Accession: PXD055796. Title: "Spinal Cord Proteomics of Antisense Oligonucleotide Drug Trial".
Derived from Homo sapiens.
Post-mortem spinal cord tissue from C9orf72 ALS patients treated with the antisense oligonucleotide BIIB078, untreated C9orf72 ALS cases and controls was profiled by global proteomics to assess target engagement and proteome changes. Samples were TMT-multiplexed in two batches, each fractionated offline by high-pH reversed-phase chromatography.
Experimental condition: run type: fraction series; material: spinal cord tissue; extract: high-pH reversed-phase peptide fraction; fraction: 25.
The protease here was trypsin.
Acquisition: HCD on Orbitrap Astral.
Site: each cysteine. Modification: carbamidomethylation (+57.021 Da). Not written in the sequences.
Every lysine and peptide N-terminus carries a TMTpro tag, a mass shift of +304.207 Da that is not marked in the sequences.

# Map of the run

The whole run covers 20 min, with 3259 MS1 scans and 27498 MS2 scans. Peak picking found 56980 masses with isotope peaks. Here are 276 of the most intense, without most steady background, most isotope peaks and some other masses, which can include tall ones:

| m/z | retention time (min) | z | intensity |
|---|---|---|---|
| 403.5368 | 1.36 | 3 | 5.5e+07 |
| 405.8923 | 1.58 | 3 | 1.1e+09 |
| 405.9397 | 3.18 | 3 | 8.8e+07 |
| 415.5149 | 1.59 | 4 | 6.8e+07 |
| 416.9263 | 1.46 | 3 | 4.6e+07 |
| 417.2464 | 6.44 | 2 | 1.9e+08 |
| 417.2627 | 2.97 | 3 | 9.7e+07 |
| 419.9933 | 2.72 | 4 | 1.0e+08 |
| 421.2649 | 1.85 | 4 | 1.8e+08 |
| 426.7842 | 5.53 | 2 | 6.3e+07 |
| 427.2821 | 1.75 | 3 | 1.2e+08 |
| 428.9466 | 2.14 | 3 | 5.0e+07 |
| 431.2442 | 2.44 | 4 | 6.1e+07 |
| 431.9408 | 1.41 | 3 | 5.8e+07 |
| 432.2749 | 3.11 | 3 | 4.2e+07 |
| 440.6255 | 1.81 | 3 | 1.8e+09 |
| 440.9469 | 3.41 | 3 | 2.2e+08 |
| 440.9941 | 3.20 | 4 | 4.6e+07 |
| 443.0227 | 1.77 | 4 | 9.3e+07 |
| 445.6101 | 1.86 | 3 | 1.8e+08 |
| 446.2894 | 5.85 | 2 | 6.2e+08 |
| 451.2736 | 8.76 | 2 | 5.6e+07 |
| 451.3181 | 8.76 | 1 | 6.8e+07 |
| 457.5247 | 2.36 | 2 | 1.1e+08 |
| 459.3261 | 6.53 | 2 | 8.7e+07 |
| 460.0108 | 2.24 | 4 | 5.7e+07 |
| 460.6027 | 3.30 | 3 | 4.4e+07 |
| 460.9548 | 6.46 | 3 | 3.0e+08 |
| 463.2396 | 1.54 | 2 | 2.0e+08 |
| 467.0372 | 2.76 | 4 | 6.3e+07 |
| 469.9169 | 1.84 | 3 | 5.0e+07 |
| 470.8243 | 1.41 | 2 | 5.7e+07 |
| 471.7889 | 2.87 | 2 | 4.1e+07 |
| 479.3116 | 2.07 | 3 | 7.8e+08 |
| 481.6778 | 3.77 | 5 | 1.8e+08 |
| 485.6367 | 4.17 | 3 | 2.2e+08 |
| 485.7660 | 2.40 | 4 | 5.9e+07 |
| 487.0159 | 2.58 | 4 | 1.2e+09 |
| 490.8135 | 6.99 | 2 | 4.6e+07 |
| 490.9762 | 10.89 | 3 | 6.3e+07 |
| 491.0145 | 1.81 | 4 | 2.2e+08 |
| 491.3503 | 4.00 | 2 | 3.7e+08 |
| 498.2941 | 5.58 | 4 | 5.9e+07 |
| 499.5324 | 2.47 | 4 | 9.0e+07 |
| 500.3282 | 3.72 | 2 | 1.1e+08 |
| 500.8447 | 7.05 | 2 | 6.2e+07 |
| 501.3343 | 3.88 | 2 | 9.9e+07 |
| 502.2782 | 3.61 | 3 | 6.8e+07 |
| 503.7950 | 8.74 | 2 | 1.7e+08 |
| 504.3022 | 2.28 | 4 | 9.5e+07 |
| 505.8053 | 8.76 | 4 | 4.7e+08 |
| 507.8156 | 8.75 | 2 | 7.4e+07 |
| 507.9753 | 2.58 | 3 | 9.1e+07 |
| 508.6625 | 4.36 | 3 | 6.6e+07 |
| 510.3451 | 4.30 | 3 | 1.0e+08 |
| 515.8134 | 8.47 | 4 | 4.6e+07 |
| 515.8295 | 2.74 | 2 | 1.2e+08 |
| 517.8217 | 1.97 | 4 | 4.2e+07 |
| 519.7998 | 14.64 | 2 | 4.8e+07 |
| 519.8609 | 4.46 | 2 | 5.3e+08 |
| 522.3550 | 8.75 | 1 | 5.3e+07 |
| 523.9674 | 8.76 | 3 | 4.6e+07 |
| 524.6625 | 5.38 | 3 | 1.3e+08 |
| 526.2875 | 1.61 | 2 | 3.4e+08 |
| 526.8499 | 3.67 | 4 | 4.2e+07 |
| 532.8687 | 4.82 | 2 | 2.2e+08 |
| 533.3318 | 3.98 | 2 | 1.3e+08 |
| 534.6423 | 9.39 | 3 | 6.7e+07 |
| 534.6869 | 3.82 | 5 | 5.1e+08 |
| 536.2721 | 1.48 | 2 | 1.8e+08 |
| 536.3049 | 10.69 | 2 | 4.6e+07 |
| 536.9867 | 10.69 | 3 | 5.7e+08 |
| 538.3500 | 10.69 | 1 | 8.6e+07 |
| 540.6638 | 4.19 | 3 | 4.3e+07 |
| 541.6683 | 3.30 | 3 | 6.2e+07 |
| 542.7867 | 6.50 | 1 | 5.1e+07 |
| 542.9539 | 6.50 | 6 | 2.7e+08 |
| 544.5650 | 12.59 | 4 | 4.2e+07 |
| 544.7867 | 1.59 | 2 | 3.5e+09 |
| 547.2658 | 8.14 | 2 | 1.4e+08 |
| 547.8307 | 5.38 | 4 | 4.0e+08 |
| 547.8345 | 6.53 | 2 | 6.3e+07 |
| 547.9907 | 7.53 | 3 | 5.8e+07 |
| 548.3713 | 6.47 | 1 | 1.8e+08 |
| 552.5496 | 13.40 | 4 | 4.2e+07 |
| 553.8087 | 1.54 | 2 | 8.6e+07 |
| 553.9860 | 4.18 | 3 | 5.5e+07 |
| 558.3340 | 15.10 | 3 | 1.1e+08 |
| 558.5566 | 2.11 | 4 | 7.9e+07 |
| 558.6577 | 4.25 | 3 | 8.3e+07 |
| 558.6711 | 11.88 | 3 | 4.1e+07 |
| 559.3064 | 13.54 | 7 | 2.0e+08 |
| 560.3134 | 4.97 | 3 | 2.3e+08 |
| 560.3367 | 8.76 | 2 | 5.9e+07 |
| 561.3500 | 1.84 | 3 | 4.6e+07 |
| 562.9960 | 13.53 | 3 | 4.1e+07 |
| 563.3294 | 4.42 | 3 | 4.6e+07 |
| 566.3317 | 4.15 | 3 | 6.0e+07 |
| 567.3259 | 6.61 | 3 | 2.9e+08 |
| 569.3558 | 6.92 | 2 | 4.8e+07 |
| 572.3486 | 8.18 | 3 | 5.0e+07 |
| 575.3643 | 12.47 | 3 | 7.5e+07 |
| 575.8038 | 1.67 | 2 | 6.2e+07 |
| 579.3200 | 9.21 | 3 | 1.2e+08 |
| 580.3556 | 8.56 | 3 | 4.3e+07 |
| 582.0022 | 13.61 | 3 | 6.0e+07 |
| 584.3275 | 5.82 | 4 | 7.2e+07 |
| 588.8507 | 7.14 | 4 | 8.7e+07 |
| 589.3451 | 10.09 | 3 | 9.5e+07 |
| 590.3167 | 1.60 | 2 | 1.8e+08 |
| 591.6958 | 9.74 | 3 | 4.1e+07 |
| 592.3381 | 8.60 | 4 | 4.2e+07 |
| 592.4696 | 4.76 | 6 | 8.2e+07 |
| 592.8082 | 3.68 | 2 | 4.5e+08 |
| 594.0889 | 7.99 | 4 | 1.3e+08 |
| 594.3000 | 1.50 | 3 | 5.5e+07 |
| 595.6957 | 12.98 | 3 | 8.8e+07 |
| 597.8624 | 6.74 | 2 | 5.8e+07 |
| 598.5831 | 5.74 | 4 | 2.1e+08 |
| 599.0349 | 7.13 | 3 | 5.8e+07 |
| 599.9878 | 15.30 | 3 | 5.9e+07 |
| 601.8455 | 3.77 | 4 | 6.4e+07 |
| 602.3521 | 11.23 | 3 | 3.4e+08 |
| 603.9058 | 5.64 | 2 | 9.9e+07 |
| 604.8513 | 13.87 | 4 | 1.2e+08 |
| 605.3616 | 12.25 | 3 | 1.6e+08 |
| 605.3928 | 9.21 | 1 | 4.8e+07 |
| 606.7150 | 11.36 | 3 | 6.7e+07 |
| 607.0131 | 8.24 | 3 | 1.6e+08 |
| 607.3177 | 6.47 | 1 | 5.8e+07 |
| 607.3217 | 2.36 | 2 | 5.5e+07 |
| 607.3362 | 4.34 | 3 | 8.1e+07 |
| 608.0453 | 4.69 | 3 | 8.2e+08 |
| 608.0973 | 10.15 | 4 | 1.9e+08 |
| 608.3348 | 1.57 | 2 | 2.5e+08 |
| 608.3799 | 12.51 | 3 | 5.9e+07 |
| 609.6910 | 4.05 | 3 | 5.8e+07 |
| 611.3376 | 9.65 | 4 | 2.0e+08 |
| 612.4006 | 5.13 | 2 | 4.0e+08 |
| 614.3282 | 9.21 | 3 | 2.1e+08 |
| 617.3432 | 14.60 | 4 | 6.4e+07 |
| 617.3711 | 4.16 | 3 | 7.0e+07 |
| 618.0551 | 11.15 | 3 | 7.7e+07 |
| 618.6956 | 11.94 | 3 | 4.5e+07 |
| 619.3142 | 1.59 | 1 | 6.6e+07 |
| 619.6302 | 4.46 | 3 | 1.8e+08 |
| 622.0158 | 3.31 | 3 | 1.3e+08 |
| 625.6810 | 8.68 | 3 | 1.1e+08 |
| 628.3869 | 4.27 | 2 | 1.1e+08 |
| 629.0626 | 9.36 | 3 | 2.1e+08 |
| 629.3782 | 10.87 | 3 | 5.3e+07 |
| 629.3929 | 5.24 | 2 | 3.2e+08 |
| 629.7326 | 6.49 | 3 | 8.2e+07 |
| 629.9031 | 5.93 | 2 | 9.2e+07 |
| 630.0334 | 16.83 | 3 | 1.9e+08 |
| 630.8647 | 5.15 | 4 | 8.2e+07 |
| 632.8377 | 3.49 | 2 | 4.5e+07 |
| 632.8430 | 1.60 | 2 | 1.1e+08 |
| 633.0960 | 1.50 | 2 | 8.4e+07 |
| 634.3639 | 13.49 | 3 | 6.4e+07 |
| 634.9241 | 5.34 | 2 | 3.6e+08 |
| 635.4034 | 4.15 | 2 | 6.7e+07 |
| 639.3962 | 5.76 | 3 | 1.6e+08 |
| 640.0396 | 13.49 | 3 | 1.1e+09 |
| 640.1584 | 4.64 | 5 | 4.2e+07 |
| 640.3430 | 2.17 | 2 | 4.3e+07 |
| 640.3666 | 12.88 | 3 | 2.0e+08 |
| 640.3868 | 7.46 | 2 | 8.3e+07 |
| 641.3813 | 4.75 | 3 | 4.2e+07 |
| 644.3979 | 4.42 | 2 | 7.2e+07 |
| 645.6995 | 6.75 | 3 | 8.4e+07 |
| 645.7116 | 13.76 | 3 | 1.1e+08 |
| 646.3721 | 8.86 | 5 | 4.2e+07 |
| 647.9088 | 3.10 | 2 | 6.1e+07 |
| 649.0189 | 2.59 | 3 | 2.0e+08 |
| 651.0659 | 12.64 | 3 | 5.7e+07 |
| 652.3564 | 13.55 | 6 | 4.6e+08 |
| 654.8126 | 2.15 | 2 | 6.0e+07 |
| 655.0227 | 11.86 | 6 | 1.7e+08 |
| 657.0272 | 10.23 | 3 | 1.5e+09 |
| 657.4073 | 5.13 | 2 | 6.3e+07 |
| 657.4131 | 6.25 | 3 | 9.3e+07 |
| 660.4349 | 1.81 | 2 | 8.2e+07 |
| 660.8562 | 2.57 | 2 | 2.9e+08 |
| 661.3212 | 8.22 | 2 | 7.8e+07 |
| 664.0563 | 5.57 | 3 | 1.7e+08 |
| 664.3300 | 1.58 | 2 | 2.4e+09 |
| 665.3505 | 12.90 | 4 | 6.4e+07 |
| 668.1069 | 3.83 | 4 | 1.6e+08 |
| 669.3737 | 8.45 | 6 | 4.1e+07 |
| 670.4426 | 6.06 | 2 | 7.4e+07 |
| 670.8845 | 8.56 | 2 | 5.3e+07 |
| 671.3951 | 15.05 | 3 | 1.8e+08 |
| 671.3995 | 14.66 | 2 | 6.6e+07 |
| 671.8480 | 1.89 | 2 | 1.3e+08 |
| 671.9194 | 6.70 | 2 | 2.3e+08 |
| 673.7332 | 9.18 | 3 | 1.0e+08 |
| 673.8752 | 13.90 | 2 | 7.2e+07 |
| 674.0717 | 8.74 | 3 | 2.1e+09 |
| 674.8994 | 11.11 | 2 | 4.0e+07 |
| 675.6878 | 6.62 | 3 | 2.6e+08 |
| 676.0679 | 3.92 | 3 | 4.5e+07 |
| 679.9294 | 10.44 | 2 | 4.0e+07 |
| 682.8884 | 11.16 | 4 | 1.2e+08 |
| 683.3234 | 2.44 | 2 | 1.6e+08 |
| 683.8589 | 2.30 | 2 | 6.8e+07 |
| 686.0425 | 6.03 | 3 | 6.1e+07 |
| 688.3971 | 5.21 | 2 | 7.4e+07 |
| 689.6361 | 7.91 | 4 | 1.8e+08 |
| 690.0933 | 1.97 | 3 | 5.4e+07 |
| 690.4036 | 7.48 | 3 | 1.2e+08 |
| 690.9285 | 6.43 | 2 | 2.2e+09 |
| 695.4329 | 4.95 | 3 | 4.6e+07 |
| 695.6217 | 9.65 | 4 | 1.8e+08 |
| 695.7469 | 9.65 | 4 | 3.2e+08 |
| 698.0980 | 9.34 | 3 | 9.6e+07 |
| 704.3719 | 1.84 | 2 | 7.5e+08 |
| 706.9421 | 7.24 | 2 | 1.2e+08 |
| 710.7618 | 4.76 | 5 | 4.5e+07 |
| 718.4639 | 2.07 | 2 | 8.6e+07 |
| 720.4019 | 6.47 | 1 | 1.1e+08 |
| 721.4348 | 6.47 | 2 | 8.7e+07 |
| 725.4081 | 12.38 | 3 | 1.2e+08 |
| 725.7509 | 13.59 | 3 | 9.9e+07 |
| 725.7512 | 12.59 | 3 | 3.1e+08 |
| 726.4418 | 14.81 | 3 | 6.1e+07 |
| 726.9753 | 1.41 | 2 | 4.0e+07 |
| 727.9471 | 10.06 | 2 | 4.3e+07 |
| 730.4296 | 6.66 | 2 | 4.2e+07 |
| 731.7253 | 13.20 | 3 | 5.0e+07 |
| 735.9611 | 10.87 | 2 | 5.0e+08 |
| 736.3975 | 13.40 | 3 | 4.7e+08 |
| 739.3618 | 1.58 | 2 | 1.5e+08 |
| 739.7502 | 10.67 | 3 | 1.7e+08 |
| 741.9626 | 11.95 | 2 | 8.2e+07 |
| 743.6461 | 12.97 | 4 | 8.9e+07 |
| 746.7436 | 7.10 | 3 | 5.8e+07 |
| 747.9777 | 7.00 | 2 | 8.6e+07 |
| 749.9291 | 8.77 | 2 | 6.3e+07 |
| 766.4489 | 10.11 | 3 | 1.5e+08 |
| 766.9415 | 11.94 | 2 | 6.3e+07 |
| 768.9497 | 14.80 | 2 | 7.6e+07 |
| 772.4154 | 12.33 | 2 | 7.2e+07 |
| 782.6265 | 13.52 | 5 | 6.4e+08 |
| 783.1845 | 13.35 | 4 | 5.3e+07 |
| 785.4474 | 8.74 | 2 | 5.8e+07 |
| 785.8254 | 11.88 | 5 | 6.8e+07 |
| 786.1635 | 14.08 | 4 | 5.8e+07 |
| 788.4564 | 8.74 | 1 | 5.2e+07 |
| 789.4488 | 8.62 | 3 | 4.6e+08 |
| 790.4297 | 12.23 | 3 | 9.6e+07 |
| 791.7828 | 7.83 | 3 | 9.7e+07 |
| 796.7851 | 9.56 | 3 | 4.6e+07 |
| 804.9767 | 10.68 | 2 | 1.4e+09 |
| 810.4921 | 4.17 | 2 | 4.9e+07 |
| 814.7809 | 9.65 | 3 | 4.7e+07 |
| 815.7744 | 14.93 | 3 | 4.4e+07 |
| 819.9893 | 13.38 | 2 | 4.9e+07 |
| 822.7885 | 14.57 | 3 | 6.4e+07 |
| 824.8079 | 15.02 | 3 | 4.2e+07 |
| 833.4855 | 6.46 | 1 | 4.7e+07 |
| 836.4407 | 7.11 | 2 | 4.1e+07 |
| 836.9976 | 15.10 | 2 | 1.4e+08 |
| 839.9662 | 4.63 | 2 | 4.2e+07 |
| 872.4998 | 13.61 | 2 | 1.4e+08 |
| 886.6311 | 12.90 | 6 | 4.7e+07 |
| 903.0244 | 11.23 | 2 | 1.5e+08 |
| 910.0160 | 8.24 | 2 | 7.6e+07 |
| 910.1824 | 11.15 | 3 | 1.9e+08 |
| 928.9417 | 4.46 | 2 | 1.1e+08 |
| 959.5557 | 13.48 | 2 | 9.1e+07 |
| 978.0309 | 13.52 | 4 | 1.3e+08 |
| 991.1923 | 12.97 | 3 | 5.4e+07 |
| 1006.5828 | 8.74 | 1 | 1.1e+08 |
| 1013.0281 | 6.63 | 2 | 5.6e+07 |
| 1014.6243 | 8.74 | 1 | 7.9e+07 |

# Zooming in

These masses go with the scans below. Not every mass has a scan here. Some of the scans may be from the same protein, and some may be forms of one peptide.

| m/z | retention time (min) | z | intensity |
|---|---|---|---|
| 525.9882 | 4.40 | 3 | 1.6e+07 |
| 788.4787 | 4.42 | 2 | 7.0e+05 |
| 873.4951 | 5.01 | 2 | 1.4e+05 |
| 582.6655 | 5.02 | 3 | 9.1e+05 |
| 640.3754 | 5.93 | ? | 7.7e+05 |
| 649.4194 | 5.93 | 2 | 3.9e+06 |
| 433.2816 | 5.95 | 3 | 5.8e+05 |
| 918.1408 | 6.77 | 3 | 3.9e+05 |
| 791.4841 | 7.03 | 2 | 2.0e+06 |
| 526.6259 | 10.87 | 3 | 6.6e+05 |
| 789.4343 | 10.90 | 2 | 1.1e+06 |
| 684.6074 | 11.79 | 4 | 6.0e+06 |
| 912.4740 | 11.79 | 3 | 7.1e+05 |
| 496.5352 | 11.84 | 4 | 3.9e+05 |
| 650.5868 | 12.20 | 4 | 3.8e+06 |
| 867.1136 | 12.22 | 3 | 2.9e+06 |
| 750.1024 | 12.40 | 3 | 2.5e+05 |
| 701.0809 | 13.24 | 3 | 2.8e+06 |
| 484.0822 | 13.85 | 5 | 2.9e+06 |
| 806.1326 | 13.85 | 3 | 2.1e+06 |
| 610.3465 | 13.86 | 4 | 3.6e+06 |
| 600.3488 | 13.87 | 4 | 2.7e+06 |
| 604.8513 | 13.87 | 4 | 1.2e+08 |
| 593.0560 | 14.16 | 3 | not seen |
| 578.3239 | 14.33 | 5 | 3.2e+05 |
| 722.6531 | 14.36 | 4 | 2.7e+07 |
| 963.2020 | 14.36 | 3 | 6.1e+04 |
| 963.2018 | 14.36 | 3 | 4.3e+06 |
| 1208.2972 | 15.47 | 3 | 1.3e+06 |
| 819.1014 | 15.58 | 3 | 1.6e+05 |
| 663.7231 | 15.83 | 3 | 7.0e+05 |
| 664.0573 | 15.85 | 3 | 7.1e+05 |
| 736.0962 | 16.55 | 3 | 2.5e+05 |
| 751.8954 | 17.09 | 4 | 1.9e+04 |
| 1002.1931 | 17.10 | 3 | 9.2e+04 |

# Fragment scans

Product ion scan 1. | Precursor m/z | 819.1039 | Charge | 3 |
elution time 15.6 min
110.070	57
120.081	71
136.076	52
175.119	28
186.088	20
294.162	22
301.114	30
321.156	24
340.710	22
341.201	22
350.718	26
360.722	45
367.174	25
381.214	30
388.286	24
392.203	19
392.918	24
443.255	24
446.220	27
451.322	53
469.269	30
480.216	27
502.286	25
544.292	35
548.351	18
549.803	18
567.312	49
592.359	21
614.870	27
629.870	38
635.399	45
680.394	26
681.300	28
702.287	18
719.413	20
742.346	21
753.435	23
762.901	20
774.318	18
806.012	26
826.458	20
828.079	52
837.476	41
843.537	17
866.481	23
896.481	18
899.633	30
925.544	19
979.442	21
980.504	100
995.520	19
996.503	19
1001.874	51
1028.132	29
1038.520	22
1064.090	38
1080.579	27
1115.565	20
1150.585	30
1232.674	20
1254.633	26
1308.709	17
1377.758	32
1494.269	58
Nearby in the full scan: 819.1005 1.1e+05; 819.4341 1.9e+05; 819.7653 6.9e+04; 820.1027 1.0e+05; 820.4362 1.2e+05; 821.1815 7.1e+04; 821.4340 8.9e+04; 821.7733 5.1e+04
ID: FDLGQDVIDFTGHALALYR
How sure: very likely
Not ruled out: none in contention
Source protein: Rab GDP dissociation inhibitor alpha (GDI1, P31150) (or a close relative)
Labelled peaks:
110.07 → immonium H
120.08 → immonium F
136.08 → immonium Y
175.12 → y1
301.11 → int GQD
321.16 → y2-NH3
367.17 → int TGHA
567.31 → b2
635.40 → y5
680.39 → b3
719.41 → b4-H2O
826.46 → y7-NH3
980.50 → b6

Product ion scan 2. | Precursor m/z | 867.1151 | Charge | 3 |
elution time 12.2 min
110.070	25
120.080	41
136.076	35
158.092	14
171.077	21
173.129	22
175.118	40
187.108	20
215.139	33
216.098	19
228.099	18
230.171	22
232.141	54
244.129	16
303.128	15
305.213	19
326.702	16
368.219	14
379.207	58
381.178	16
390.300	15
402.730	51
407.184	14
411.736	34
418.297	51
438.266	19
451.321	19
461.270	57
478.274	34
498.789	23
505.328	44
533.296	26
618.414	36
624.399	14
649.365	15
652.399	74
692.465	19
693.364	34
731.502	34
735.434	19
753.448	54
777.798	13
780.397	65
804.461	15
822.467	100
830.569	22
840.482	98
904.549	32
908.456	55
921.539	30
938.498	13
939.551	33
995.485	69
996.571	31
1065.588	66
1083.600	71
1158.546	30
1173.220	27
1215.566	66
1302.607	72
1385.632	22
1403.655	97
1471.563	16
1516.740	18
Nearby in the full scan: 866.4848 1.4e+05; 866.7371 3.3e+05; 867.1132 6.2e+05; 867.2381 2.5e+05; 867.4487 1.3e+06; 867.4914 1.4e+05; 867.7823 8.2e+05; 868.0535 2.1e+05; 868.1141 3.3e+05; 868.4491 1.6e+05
ID: LSFTSVGSITSGYSQSSQVFGR
How sure: near certain
Not ruled out: none in contention
Source protein: Neurofilament light polypeptide (NEFL, P07196)
Labelled peaks:
120.08 → immonium F
136.08 → immonium Y
158.09 → y1-NH3
175.12 → y1
187.11 → int SV
215.14 → int IT
216.10 → int SQ
232.14 → y2
244.13 → int SVG
303.13 → int SQS
305.21 → intact tag
379.21 → y3
390.30 → a1
418.30 → b1
478.27 → y4
505.33 → b2
624.40 → a3
652.40 → b3
693.36 → y6
735.43 → b4-H2O
753.45 → b4
780.40 → y7
822.47 → b5-H2O
840.48 → b5
908.46 → y8
921.54 → b6-H2O
939.55 → b6
995.49 → y9
996.57 → b7
1065.59 → b8-H2O
1083.60 → b8
1158.55 → y10
1215.57 → y11
1302.61 → y12
1385.63 → y13-H2O
1403.66 → y13
1516.74 → y14

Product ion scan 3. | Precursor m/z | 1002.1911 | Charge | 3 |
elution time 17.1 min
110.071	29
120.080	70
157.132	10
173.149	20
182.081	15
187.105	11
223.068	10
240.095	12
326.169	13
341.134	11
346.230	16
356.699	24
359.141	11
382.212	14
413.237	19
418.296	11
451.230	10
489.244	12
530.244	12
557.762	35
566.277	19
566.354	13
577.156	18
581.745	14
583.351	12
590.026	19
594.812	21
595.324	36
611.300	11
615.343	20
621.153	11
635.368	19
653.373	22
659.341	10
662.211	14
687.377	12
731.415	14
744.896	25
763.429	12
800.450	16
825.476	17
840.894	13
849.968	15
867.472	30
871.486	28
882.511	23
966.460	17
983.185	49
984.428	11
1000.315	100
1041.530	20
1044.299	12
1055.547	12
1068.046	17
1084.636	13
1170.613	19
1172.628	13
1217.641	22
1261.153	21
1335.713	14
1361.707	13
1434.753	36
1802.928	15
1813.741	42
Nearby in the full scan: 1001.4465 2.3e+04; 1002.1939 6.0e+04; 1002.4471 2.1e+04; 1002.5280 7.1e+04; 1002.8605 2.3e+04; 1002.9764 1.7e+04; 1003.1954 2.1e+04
ID: FYPLDFTFVCPTEIVAFSDK
How sure: very likely
Not ruled out: none in contention
Source protein: Thioredoxin-dependent peroxide reductase, mitochondrial (PRDX3, P30048)
Labelled peaks:
120.08 → immonium F
326.17 → int PLD
359.14 → int CPT
413.24 → int EIVA
566.35 → y2
615.34 → b2
635.37 → y3-H2O
653.37 → y3
800.45 → y4
825.48 → b4
871.49 → y5
1170.61 → b7-H2O
1335.71 → b8
1434.75 → b9

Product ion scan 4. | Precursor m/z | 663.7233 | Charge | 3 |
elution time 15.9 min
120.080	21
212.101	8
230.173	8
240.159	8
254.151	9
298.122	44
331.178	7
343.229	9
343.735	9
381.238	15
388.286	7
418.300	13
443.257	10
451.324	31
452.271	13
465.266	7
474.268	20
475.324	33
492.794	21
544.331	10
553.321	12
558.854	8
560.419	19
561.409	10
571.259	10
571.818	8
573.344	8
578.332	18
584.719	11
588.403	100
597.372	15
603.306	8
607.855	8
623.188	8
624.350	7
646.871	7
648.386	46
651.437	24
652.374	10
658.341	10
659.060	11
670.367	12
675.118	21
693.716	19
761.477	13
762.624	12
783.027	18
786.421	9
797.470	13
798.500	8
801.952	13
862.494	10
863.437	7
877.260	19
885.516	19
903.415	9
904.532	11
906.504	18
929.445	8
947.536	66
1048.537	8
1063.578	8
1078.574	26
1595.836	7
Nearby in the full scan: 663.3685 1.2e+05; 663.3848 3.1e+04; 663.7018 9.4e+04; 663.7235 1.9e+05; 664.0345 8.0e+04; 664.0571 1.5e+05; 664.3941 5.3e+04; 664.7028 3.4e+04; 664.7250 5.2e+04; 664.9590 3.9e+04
ID: ETLLEGMLFSLK
How sure: near certain
Not ruled out: none in contention
Source protein: Low density lipoprotein receptor adapter protein 1 (LDLRAP1, Q5SW96)
Labelled peaks:
120.08 → immonium F
451.32 → y1
648.39 → b3
651.44 → y3
761.48 → b4
798.50 → y4
947.54 → b6
1078.57 → b7

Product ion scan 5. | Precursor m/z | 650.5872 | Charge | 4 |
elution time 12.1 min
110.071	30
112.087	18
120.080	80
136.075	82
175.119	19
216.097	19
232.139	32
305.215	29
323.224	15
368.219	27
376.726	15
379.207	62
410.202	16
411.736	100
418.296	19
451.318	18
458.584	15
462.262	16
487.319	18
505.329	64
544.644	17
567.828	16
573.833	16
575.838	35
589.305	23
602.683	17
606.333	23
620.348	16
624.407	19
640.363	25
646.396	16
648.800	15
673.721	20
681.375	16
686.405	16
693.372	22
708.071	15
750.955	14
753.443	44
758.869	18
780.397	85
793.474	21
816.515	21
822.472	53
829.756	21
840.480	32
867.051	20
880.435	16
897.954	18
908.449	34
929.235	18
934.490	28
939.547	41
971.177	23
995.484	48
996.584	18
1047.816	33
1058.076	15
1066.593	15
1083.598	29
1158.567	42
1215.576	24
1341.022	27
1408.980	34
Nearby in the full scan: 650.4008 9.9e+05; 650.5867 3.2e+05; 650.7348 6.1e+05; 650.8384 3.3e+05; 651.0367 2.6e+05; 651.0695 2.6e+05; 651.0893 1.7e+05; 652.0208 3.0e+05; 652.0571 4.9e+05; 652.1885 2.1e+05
The same neutral mass as scan 2, in a different charge state and at about the same time. Recurring here: scan 2's y2, y3, y6, y7, y8, y9, y10 and y11.
ID: LSFTSVGSITSGYSQSSQVFGR
How sure: near certain
Not ruled out: none in contention
Source protein: Neurofilament light polypeptide (NEFL, P07196)
Labelled peaks:
112.09 → immonium R-NH3
120.08 → immonium F
136.08 → immonium Y
175.12 → y1
216.10 → int SQ
232.14 → y2
305.22 → intact tag
379.21 → y3
418.30 → b1
487.32 → b2-H2O
505.33 → b2
589.31 → y5-NH3
606.33 → y5
624.41 → a3
693.37 → y6
753.44 → b4
758.87 → y14²⁺
780.40 → y7
822.47 → b5-H2O
840.48 → b5
880.44 → y17²⁺
908.45 → y8
939.55 → b6
995.48 → y9
1083.60 → b8
1158.57 → y10
1215.58 → y11

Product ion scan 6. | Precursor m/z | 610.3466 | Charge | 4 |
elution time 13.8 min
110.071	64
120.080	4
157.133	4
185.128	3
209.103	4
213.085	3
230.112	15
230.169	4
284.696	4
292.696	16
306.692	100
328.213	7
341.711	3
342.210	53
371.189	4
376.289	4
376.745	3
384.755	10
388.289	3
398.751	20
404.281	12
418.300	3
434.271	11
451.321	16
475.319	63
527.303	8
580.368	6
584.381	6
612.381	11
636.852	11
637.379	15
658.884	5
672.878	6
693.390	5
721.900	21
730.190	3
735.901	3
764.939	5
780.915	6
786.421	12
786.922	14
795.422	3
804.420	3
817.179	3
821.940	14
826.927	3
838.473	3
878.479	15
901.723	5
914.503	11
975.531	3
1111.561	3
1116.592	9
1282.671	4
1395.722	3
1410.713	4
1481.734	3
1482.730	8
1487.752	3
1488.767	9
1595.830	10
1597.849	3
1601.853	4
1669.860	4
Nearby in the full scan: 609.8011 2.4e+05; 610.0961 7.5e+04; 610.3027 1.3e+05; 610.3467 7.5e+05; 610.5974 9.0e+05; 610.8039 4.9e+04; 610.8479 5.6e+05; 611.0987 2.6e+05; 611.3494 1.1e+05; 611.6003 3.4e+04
ID: not identified

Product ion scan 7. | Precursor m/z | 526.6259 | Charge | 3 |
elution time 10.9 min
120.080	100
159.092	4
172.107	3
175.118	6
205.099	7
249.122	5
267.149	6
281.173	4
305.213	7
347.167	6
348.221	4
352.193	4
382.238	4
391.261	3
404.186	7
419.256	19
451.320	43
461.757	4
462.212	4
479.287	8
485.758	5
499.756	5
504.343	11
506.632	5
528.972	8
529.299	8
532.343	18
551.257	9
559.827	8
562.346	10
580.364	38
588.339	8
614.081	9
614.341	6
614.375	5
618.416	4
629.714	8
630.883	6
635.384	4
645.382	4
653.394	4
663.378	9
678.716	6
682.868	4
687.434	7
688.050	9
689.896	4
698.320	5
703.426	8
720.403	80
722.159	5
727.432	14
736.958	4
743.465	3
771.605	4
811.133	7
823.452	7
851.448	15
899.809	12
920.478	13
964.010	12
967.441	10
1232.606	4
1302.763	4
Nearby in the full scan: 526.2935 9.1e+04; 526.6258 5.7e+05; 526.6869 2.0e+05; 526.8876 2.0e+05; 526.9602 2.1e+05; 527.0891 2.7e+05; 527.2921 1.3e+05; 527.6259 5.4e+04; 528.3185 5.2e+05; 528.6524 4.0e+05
ID: NLMGMFEK
How sure: near certain
Not ruled out: none in contention
Source protein: Rab GDP dissociation inhibitor alpha (GDI1, P31150)
Labelled peaks:
120.08 → immonium F
305.21 → intact tag
391.26 → a1
419.26 → b1
451.32 → y1
504.34 → a2
532.34 → b2
562.35 → y2-H2O
580.36 → y2
635.38 → a3
663.38 → b3
720.40 → b4
727.43 → y3
823.45 → a5
851.45 → b5

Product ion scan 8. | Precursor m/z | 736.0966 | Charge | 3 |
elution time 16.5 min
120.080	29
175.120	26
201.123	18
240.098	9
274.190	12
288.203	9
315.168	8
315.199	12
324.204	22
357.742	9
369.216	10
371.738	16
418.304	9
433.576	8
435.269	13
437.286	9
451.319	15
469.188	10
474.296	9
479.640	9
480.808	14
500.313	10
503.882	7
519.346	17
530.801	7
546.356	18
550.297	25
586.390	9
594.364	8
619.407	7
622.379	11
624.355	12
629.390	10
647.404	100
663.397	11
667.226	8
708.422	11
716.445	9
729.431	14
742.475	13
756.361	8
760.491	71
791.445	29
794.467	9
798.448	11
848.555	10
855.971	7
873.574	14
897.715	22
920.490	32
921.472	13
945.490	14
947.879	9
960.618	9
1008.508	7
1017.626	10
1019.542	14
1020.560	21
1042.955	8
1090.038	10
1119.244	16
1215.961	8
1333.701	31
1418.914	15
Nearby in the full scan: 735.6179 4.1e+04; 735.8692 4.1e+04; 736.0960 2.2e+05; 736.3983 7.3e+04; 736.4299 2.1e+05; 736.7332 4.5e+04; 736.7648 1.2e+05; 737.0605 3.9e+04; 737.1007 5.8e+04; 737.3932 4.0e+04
ID: LQTLISGAVVEQLDFLR
How sure: near certain
Not ruled out: none in contention
Source protein: Isoform 3 of Phosphorylase b kinase regulatory subunit beta (PHKB, Q93100-3) (or a close relative)
Labelled peaks:
120.08 → immonium F
175.12 → y1
201.12 → int IS
288.20 → y2
315.17 → int SGAV
418.30 → b1
435.27 → y3
546.36 → b2
550.30 → y4
619.41 → a3
629.39 → b3-H2O
647.40 → b3
742.48 → b4-H2O
760.49 → b4
791.45 → y6
873.57 → b5
920.49 → y7
960.62 → b6
1017.63 → b7
1019.54 → y8
1333.70 → y12

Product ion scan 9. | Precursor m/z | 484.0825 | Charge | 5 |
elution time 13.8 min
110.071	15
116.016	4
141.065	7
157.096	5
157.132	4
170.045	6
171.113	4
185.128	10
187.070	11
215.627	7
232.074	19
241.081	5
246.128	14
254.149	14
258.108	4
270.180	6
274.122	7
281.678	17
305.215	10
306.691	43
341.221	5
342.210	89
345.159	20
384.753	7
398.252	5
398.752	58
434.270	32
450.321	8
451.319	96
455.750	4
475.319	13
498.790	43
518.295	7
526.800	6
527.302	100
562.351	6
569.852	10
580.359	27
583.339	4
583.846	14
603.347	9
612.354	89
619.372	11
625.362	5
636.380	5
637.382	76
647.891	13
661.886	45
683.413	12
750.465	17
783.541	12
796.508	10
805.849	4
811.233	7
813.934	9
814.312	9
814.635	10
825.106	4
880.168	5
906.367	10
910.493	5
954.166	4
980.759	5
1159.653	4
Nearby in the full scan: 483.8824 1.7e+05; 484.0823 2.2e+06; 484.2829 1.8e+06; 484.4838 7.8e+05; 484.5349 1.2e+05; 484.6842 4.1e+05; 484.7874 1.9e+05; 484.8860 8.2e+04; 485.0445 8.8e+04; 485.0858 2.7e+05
ID: VAHALAEGLGVIACIGEK
How sure: near certain
Not ruled out: none in contention
Source protein: Triosephosphate isomerase (TPI1, P60174)
Labelled peaks:
110.07 → immonium H
157.10 → int GV
157.13 → int AL-CO
171.11 → int GL
185.13 → int AL
187.07 → int EG
232.07 → int AC
246.13 → int CI-CO
258.11 → int AEG
270.18 → int LGV
274.12 → int CI
281.68 → y2-H2O²⁺
305.22 → intact tag
306.69 → b3²⁺
342.21 → b4²⁺
345.16 → int IAC
398.75 → b5²⁺
434.27 → b6²⁺
451.32 → y1
455.75 → y5²⁺
475.32 → b2
498.79 → b7²⁺
518.30 → b8-H2O²⁺
527.30 → b8²⁺
562.35 → y2-H2O
580.36 → y2
583.85 → b9²⁺
603.35 → b10-H2O²⁺
612.35 → b10²⁺
619.37 → y3-H2O
637.38 → y3
661.89 → b11²⁺
683.41 → b4
750.47 → y4
910.49 → y5

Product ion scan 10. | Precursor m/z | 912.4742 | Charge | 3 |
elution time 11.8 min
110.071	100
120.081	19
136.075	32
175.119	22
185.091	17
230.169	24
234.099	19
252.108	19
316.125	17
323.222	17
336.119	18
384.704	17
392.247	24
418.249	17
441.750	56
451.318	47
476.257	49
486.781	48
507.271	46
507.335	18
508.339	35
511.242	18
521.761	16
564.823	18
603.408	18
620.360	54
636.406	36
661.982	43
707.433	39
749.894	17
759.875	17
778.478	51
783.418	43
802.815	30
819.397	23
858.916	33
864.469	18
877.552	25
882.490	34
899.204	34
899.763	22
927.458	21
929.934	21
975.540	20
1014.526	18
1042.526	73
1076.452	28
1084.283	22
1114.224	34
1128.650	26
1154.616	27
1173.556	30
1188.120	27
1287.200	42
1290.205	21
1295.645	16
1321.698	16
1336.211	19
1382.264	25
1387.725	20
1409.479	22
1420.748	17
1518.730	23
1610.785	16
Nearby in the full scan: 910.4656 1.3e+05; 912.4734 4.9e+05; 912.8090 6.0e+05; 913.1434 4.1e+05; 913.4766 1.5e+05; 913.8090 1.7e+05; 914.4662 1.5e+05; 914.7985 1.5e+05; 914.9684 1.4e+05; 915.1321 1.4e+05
ID: SDIYVCMISYAHNVAAQGK
How sure: near certain
Not ruled out: none in contention
Source protein: Rab GDP dissociation inhibitor alpha (GDI1, P31150)
Labelled peaks:
110.07 → immonium H
136.08 → immonium Y
252.11 → int HN
392.25 → b1
451.32 → y1
507.27 → b2
508.34 → y2
564.82 → y8²⁺
620.36 → b3
636.41 → y3
707.43 → y4
778.48 → y5
783.42 → b4
864.47 → b5-H2O
877.55 → y6
882.49 → b5
927.46 → y14²⁺
929.93 → b13²⁺
1014.53 → a6
1042.53 → b6
1128.65 → y8
1173.56 → b7
1518.73 → b10-H2O

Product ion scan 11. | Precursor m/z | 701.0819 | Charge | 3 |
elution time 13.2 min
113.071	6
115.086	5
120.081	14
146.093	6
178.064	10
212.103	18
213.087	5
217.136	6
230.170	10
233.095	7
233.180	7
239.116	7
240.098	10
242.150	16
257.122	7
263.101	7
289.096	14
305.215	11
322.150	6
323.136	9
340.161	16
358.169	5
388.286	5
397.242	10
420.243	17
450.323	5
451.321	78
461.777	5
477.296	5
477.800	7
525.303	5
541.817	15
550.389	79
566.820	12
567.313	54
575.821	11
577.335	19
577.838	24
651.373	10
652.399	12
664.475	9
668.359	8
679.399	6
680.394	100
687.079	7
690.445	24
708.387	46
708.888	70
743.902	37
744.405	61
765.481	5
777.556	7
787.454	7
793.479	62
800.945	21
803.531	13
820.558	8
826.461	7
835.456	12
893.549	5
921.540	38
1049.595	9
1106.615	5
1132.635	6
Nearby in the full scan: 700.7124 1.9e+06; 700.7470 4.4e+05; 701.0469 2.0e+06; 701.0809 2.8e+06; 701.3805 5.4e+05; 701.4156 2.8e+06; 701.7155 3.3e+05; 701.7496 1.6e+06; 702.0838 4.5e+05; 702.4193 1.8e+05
ID: DFLLQQTMLRVK selected as M+1
How sure: very likely
Not ruled out: none in contention
Source protein: Lactoylglutathione lyase (GLO1, Q04760)
Labelled peaks:
120.08 → immonium F
233.10 → int TM
242.15 → int LQ
257.12 → int QQ
305.22 → intact tag
420.24 → b1
451.32 → y1
550.39 → y2
567.31 → b2
652.40 → a3
680.39 → b3
765.48 → a4
793.48 → b4
921.54 → b5
1049.60 → b6
1132.64 → b7-H2O

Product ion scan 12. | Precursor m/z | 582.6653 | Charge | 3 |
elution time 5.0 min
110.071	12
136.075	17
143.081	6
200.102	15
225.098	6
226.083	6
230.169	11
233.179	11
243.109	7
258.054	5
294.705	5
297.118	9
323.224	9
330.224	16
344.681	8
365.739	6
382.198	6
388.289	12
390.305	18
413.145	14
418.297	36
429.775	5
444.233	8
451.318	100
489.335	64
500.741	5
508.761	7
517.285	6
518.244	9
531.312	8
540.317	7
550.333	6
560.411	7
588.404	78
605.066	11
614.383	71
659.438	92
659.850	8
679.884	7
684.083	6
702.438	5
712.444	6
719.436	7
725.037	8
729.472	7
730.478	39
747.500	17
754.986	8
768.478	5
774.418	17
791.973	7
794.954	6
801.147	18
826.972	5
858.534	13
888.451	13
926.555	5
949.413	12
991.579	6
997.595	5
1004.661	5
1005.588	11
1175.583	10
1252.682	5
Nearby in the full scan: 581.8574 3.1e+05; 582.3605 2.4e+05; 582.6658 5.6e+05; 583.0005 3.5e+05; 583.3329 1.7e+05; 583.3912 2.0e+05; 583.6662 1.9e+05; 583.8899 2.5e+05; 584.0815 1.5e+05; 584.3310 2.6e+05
ID: IAVAAQNCYK
How sure: near certain
Not ruled out: none in contention
Source protein: Triosephosphate isomerase (TPI1, P60174)
Labelled peaks:
136.08 → immonium Y
143.08 → int AA
200.10 → int AQ
243.11 → int QN
390.31 → a1
418.30 → b1
451.32 → y1
489.34 → b2
508.76 → y5²⁺
560.41 → a3
588.40 → b3
614.38 → y2
659.44 → b4
730.48 → b5
774.42 → y3
858.53 → b6
888.45 → y4

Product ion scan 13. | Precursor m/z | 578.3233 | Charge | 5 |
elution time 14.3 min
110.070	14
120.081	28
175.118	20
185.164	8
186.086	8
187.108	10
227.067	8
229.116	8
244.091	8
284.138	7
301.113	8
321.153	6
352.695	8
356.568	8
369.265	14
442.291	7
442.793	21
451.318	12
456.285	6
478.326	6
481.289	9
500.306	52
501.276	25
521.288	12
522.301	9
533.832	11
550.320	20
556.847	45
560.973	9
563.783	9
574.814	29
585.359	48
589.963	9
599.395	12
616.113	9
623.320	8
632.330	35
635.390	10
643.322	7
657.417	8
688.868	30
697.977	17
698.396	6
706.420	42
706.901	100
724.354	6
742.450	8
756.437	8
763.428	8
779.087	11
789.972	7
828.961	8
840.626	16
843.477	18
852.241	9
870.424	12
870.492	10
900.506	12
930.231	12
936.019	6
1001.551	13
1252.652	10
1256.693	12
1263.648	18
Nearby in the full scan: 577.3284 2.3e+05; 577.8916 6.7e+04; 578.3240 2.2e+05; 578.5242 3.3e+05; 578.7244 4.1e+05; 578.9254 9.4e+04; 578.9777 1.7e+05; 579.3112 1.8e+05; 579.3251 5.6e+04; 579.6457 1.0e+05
ID: KFDLGQDVIDFTGHALALYR
How sure: near certain
Not ruled out: none in contention
Source protein: Rab GDP dissociation inhibitor alpha (GDI1, P31150) (or a close relative)
Labelled peaks:
110.07 → immonium H
120.08 → immonium F
175.12 → y1
186.09 → int GQ
229.12 → int DL
244.09 → int QD
301.11 → int GQD
321.15 → y2-NH3
369.27 → b1²⁺
442.79 → b2²⁺
500.31 → b3²⁺
501.28 → y9²⁺
522.30 → y4
556.85 → b4²⁺
574.81 → y10²⁺
585.36 → b5²⁺
623.32 → y11-H2O²⁺
632.33 → y11²⁺
635.39 → y5
688.87 → y12²⁺
698.40 → b7-NH3²⁺
706.42 → y6
706.90 → b7²⁺
756.44 → b8²⁺
843.48 → y7
870.49 → b10²⁺
900.51 → y8
1001.55 → y9
1263.65 → y11

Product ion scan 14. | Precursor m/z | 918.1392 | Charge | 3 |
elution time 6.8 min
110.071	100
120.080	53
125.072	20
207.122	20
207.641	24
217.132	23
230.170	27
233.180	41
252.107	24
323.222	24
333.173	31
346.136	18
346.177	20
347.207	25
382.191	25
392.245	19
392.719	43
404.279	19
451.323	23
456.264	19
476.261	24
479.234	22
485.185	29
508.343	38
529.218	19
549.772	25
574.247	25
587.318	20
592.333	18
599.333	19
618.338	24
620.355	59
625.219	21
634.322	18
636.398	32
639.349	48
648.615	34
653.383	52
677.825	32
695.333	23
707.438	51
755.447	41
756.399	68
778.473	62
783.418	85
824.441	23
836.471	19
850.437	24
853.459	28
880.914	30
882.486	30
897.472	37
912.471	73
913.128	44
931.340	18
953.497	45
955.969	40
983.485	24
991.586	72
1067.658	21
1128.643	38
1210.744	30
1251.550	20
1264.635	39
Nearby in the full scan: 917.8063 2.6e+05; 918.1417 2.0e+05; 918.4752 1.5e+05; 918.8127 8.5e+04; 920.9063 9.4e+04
ID: SDIYVCM[Oxidation]ISYAHNVAAQGK selected as M+1
How sure: near certain
Not ruled out: none in contention
Source protein: Rab GDP dissociation inhibitor alpha (GDI1, P31150)
Labelled peaks:
110.07 → immonium H
392.25 → b1
451.32 → y1
508.34 → y2
620.36 → b3
636.40 → y3
707.44 → y4
778.47 → y5
783.42 → b4
880.91 → b12²⁺
882.49 → b5
991.59 → y7
1128.64 → y8

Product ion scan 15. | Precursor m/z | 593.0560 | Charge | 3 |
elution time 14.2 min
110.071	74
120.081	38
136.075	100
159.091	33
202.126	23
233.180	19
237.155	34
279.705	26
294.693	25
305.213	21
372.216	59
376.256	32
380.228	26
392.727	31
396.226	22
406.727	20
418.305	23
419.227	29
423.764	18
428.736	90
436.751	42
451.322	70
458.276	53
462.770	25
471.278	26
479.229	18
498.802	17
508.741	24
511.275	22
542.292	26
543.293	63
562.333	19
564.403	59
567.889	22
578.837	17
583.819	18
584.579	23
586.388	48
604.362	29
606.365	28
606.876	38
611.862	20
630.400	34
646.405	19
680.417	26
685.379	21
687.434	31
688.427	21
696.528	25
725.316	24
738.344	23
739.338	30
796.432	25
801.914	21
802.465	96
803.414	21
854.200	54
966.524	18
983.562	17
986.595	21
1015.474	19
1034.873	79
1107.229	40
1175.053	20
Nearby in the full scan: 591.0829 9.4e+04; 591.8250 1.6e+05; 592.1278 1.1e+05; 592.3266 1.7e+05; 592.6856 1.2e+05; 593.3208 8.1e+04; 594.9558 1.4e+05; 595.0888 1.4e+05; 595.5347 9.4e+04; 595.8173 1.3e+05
ID: APITDIAIIIK selected as M+1
How sure: near certain
Not ruled out: none in contention
Source protein: DENN domain-containing protein 4C (DENND4C, Q5VZ89)
Labelled peaks:
305.21 → intact tag
376.26 → b1
451.32 → y1
564.40 → y2
586.39 → b3
687.43 → b4
802.47 → b5
986.60 → b7

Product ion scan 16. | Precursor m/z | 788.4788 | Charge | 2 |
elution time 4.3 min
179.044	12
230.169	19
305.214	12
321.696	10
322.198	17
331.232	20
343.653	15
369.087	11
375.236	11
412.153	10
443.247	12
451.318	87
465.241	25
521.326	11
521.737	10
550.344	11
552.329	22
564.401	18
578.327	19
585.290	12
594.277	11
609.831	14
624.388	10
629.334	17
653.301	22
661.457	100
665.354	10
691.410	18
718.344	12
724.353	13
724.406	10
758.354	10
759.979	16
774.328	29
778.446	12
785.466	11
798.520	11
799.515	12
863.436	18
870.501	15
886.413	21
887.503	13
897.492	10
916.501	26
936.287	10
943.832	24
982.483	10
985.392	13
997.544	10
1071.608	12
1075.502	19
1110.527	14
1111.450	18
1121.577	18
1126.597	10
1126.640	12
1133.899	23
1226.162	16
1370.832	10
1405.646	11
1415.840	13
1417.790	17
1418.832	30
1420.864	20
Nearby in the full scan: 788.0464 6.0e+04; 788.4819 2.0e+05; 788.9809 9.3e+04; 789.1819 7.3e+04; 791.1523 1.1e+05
ID: CILSHPIK
How sure: near certain
Not ruled out: none in contention
Source protein: Rab GDP dissociation inhibitor alpha (GDI1, P31150) (or a close relative)
Labelled peaks:
305.21 → intact tag
451.32 → y1
465.24 → b1
564.40 → y2
578.33 → b2
661.46 → y3
691.41 → b3
778.45 → b4
798.52 → y4
897.49 → b5-H2O

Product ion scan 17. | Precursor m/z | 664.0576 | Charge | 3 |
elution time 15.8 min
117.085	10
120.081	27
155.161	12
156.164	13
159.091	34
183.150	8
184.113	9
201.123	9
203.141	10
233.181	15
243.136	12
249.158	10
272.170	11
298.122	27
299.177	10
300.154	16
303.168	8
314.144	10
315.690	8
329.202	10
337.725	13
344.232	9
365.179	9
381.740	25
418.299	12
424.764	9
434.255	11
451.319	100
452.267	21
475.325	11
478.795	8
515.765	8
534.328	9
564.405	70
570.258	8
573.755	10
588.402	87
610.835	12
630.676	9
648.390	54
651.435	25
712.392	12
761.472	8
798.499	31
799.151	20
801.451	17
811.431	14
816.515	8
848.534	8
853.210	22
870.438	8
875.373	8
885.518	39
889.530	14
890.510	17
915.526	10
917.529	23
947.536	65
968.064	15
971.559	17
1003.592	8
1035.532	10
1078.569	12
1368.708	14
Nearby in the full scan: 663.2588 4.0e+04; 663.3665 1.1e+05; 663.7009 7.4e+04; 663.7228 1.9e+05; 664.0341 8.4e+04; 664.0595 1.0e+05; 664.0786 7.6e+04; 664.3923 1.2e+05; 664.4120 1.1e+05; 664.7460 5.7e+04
ID: ETLLEGMLFSLK selected as M+1
How sure: near certain
Not ruled out: none in contention
Source protein: Low density lipoprotein receptor adapter protein 1 (LDLRAP1, Q5SW96)
Labelled peaks:
120.08 → immonium F
300.15 → int LEG
434.26 → b1
451.32 → y1
564.41 → y2
648.39 → b3
651.44 → y3
761.47 → b4
798.50 → y4
890.51 → b5
947.54 → b6
1078.57 → b7

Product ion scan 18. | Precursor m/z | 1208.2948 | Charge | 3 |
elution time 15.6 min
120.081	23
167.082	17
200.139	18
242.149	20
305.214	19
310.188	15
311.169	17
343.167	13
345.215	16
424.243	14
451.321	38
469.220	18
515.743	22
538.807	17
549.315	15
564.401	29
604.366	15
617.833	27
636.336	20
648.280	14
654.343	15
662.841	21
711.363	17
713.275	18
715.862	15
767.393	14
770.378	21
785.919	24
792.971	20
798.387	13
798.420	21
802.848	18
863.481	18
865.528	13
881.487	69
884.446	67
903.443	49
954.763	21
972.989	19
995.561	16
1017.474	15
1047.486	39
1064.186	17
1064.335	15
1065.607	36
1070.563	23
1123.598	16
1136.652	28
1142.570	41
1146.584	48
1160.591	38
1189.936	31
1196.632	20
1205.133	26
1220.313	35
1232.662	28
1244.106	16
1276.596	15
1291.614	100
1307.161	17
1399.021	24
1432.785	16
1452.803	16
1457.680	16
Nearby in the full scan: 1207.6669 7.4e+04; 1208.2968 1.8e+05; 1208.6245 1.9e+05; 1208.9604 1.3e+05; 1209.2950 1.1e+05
ID: SYSSSSGSLMPSLENLDLSQVAAISN[Deamidated]DLK
How sure: very likely
Not ruled out: none in contention
Source protein: Neurofilament light polypeptide (NEFL, P07196)
Labelled peaks:
242.15 → int VAA
305.21 → intact tag
451.32 → y1
564.40 → y2
654.34 → int PSLENL
711.36 → b4-H2O
798.39 → b5-H2O
863.48 → y5-H2O
881.49 → y5
903.44 → b6
1047.49 → b8
1065.61 → y7
1136.65 → y8
1142.57 → b9-H2O
1160.59 → b9
1291.61 → b10
1432.79 → y11-H2O
1457.68 → b12-H2O

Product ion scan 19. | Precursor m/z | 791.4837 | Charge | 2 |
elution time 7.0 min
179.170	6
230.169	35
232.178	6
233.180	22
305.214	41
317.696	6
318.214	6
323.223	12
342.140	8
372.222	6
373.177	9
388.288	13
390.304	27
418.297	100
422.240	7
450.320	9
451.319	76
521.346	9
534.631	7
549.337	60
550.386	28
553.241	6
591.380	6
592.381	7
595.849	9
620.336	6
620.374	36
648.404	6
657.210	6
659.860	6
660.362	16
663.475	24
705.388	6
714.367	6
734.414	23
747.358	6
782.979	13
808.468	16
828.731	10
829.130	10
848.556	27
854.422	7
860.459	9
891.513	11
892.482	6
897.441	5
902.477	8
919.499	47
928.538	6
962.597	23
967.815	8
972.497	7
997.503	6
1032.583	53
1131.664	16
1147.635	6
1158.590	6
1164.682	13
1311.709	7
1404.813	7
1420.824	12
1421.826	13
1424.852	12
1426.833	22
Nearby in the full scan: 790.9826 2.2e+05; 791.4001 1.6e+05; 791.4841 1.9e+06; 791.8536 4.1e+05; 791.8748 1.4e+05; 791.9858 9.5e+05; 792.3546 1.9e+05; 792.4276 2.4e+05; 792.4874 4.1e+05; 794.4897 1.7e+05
ID: LMANGQLVK
How sure: near certain
Not ruled out: none in contention
Source protein: Rab GDP dissociation inhibitor alpha (GDI1, P31150) (or a close relative)
Labelled peaks:
305.21 → intact tag
390.30 → a1
418.30 → b1
451.32 → y1
521.35 → a2
549.34 → b2
550.39 → y2
592.38 → a3
620.37 → b3
663.48 → y3
734.41 → b4
782.98 → precursor-NH3²⁺
848.56 → y5
902.48 → b6-NH3
919.50 → b6
962.60 → y6
1032.58 → b7
1131.66 → b8
1147.64 → y8-NH3
1164.68 → y8

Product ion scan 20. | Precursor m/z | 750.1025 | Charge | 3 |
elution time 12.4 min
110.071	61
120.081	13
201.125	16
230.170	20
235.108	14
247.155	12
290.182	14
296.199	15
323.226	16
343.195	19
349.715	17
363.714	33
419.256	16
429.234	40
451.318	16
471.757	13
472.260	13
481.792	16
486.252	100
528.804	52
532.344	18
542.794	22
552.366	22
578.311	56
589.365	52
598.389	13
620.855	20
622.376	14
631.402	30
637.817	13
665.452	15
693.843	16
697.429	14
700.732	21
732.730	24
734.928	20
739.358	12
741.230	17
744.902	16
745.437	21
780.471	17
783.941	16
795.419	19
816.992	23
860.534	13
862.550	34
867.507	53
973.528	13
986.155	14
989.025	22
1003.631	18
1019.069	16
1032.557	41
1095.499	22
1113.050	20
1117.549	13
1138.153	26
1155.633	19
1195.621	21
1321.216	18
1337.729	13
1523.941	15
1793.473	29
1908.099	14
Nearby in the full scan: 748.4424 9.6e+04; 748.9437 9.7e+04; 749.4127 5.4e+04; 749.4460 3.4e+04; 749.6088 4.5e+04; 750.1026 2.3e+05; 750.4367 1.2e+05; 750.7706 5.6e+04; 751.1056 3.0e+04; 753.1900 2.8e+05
ID: GGLGHMNIALLSDLTK
How sure: near certain
Not ruled out: none in contention
Source protein: Thioredoxin-dependent peroxide reductase, mitochondrial (PRDX3, P30048)
Labelled peaks:
110.07 → immonium H
363.71 → b5²⁺
419.26 → b2
429.23 → b6²⁺
451.32 → y1
481.79 → y6-H2O²⁺
486.25 → b7²⁺
532.34 → b3
542.79 → b8²⁺
552.37 → y2
578.31 → b9²⁺
589.37 → b4
665.45 → y3
734.93 → b12²⁺
780.47 → y4
867.51 → y5
1155.63 → b9

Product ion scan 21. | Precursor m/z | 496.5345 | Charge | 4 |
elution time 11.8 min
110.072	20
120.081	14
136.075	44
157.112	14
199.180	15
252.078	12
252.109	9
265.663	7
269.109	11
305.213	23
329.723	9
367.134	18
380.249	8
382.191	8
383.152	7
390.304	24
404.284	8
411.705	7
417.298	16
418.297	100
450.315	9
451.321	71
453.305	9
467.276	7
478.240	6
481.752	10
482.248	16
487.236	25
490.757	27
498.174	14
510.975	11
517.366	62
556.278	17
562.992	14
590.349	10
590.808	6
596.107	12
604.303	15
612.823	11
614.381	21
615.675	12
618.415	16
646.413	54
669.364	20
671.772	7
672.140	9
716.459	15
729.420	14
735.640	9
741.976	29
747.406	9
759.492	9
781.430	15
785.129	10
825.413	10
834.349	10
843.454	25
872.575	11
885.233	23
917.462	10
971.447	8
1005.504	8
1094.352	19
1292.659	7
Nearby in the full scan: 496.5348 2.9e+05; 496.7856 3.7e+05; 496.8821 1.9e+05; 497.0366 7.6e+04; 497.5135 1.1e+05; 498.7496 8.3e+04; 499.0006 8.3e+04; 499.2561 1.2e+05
ID: LVELLMHNDYK
How sure: near certain
Not ruled out: none in contention
Source protein: Importin subunit alpha-5 (KPNA1, P52294) (or a close relative)
Labelled peaks:
110.07 → immonium H
136.08 → immonium Y
252.11 → int HN
305.21 → intact tag
367.13 → int HND
382.19 → int LMH
383.15 → int MHN
390.30 → a1
418.30 → b1
451.32 → y1
481.75 → y5-H2O²⁺
482.25 → y5-NH3²⁺
490.76 → y5²⁺
498.17 → int MHND
517.37 → b2
556.28 → y6²⁺
604.30 → y7-NH3²⁺
612.82 → y7²⁺
614.38 → y2
618.42 → a3
646.41 → b3
669.36 → y8²⁺
729.42 → y3
759.49 → b4
843.45 → y4
872.58 → b5

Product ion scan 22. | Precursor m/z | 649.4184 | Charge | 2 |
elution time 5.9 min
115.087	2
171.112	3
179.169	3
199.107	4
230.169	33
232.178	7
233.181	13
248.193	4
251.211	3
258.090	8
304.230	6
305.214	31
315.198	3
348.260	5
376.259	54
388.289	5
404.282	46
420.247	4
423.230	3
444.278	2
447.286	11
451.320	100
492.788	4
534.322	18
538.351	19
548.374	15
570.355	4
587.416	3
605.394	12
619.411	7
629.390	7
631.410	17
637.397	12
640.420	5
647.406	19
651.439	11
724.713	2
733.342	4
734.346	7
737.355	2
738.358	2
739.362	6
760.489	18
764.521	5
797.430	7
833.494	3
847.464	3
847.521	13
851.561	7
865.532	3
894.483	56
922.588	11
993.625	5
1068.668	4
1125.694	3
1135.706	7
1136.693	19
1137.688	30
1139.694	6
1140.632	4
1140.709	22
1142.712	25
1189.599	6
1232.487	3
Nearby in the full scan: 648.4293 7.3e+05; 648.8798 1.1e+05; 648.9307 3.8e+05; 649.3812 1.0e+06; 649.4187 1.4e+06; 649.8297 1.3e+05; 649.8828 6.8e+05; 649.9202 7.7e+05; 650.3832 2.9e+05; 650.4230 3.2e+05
ID: AASLLSK
How sure: very likely
Not ruled out: none in contention
Source protein: Isoform 3 of Phosphorylase b kinase regulatory subunit beta (PHKB, Q93100-3)
Labelled peaks:
305.21 → intact tag
348.26 → a1
447.29 → b2
451.32 → y1
534.32 → b3
538.35 → y2
619.41 → a4
629.39 → b4-H2O
640.42 → precursor-H2O²⁺
647.41 → b4
651.44 → y3
760.49 → b5
764.52 → y4
847.52 → b6
851.56 → y5
922.59 → y6

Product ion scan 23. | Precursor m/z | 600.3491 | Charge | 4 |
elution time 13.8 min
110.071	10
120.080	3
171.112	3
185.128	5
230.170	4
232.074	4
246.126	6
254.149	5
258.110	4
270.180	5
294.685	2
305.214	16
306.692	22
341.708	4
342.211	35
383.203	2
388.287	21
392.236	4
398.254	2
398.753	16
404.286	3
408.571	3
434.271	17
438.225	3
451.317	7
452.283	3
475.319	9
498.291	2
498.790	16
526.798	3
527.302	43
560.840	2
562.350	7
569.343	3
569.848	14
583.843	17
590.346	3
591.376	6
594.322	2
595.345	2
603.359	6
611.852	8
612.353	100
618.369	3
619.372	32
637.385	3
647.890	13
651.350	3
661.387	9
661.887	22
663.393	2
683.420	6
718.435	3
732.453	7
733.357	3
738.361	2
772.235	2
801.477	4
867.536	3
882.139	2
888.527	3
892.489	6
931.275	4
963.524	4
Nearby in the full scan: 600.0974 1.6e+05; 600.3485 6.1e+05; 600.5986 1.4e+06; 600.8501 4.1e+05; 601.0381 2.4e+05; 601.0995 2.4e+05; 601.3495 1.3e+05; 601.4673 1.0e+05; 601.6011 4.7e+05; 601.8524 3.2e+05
Compared with scan 9, the neutral mass is about 18.01 Da lighter. The peaks in common include scan 9's b5²⁺, b6²⁺, b7²⁺, b8²⁺, b9²⁺, b10²⁺, b11²⁺ and y1. Shifted by that mass: scan 9's y2 to 562.35, y3 to 619.37, y4 to 732.45, y5 to 892.49.
ID: VAHALAEGLGVIACIGE[Dehydrated]K
How sure: very likely
Not ruled out: none in contention
Source protein: Triosephosphate isomerase (TPI1, P60174)
Labelled peaks:
110.07 → immonium H
171.11 → int GL
185.13 → int AL
232.07 → int AC
258.11 → int AEG
270.18 → int LGV
305.21 → intact tag
306.69 → b3²⁺
342.21 → b4²⁺
398.75 → b5²⁺
404.29 → b1
434.27 → b6²⁺
451.32 → y1
475.32 → b2
498.79 → b7²⁺
527.30 → b8²⁺
562.35 → y2
583.84 → b9²⁺
603.36 → b10-H2O²⁺
612.35 → b10²⁺
619.37 → y3
661.89 → b11²⁺
683.42 → b4
718.44 → b12²⁺
732.45 → y4
867.54 → b6
892.49 → y5
963.52 → y6

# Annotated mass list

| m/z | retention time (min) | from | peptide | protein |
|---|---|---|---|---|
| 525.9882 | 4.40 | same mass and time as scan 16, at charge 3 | CILSHPIK | GDI1 (or a close relative) |
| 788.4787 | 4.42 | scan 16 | CILSHPIK | GDI1 (or a close relative) |
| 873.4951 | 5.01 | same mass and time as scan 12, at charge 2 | IAVAAQNCYK | TPI1 |
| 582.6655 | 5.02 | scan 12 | IAVAAQNCYK | TPI1 |
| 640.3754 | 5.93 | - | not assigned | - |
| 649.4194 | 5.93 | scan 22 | AASLLSK | PHKB |
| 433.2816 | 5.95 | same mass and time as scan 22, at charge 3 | AASLLSK | PHKB |
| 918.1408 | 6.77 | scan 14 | SDIYVCM[Oxidation]ISYAHNVAAQGK selected as M+1 | GDI1 |
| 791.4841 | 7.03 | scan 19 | LMANGQLVK | GDI1 (or a close relative) |
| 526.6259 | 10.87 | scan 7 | NLMGMFEK | GDI1 |
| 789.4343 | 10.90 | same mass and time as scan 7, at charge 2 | NLMGMFEK | GDI1 |
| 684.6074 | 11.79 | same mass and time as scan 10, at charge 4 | SDIYVCMISYAHNVAAQGK | GDI1 |
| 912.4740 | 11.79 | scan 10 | SDIYVCMISYAHNVAAQGK | GDI1 |
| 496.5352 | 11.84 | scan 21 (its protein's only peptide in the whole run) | LVELLMHNDYK | KPNA1 (or a close relative) (rests on one peptide) |
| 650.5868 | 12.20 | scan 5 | LSFTSVGSITSGYSQSSQVFGR | NEFL |
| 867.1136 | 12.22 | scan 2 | LSFTSVGSITSGYSQSSQVFGR | NEFL |
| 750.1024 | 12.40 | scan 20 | GGLGHMNIALLSDLTK | PRDX3 |
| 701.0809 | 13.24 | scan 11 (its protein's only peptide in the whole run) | DFLLQQTMLRVK selected as M+1 | GLO1 (rests on one peptide) |
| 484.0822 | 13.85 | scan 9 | VAHALAEGLGVIACIGEK | TPI1 |
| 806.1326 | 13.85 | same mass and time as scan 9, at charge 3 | VAHALAEGLGVIACIGEK | TPI1 |
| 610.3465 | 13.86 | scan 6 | not assigned | - |
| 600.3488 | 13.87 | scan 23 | VAHALAEGLGVIACIGE[Dehydrated]K | TPI1 |
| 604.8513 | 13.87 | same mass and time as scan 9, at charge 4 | VAHALAEGLGVIACIGEK | TPI1 |
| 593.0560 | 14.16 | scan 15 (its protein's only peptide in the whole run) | APITDIAIIIK selected as M+1 | DENND4C (rests on one peptide) |
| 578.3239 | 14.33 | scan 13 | KFDLGQDVIDFTGHALALYR | GDI1 (or a close relative) |
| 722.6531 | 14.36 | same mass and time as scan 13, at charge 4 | KFDLGQDVIDFTGHALALYR | GDI1 (or a close relative) |
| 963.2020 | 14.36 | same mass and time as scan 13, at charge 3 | KFDLGQDVIDFTGHALALYR | GDI1 (or a close relative) |
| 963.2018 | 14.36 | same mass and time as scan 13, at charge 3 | KFDLGQDVIDFTGHALALYR | GDI1 (or a close relative) |
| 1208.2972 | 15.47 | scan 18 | SYSSSSGSLMPSLENLDLSQVAAISN[Deamidated]DLK | NEFL |
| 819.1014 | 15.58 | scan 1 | FDLGQDVIDFTGHALALYR | GDI1 (or a close relative) |
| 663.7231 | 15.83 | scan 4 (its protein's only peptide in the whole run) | ETLLEGMLFSLK | LDLRAP1 (rests on one peptide) |
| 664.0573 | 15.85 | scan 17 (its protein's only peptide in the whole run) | ETLLEGMLFSLK selected as M+1 | LDLRAP1 (rests on one peptide) |
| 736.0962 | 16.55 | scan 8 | LQTLISGAVVEQLDFLR | PHKB (or a close relative) |
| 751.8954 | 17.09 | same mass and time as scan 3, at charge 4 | FYPLDFTFVCPTEIVAFSDK | PRDX3 |
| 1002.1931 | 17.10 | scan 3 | FYPLDFTFVCPTEIVAFSDK | PRDX3 |

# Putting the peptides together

- Scans 1, 7, 10, 13, 14, 16 and 19: 6 peptides of Rab GDP dissociation inhibitor alpha (GDI1, P31150). These scans cover residues 81-89, 130-137, 174-193, 302-309 and 330-348 of its 447 residues. 4 of the peptides could also come from a close relative.
- Scans 2, 5 and 18: 2 peptides of Neurofilament light polypeptide (NEFL, P07196). These scans cover residues 56-84 and 400-421 of its 543 residues.
- Scans 3 and 20: 2 peptides of Thioredoxin-dependent peroxide reductase, mitochondrial (PRDX3, P30048). These scans cover residues 99-118 and 151-166 of its 256 residues.
- Scans 8 and 22: 2 peptides of Isoform 3 of Phosphorylase b kinase regulatory subunit beta (PHKB, Q93100-3). These scans cover residues 656-672 and 785-791 of its 1093 residues. 1 of the peptides could also come from a close relative.
- Scans 9, 12 and 23: 2 peptides of Triosephosphate isomerase (TPI1, P60174). These scans cover residues 60-69 and 114-131 of its 249 residues.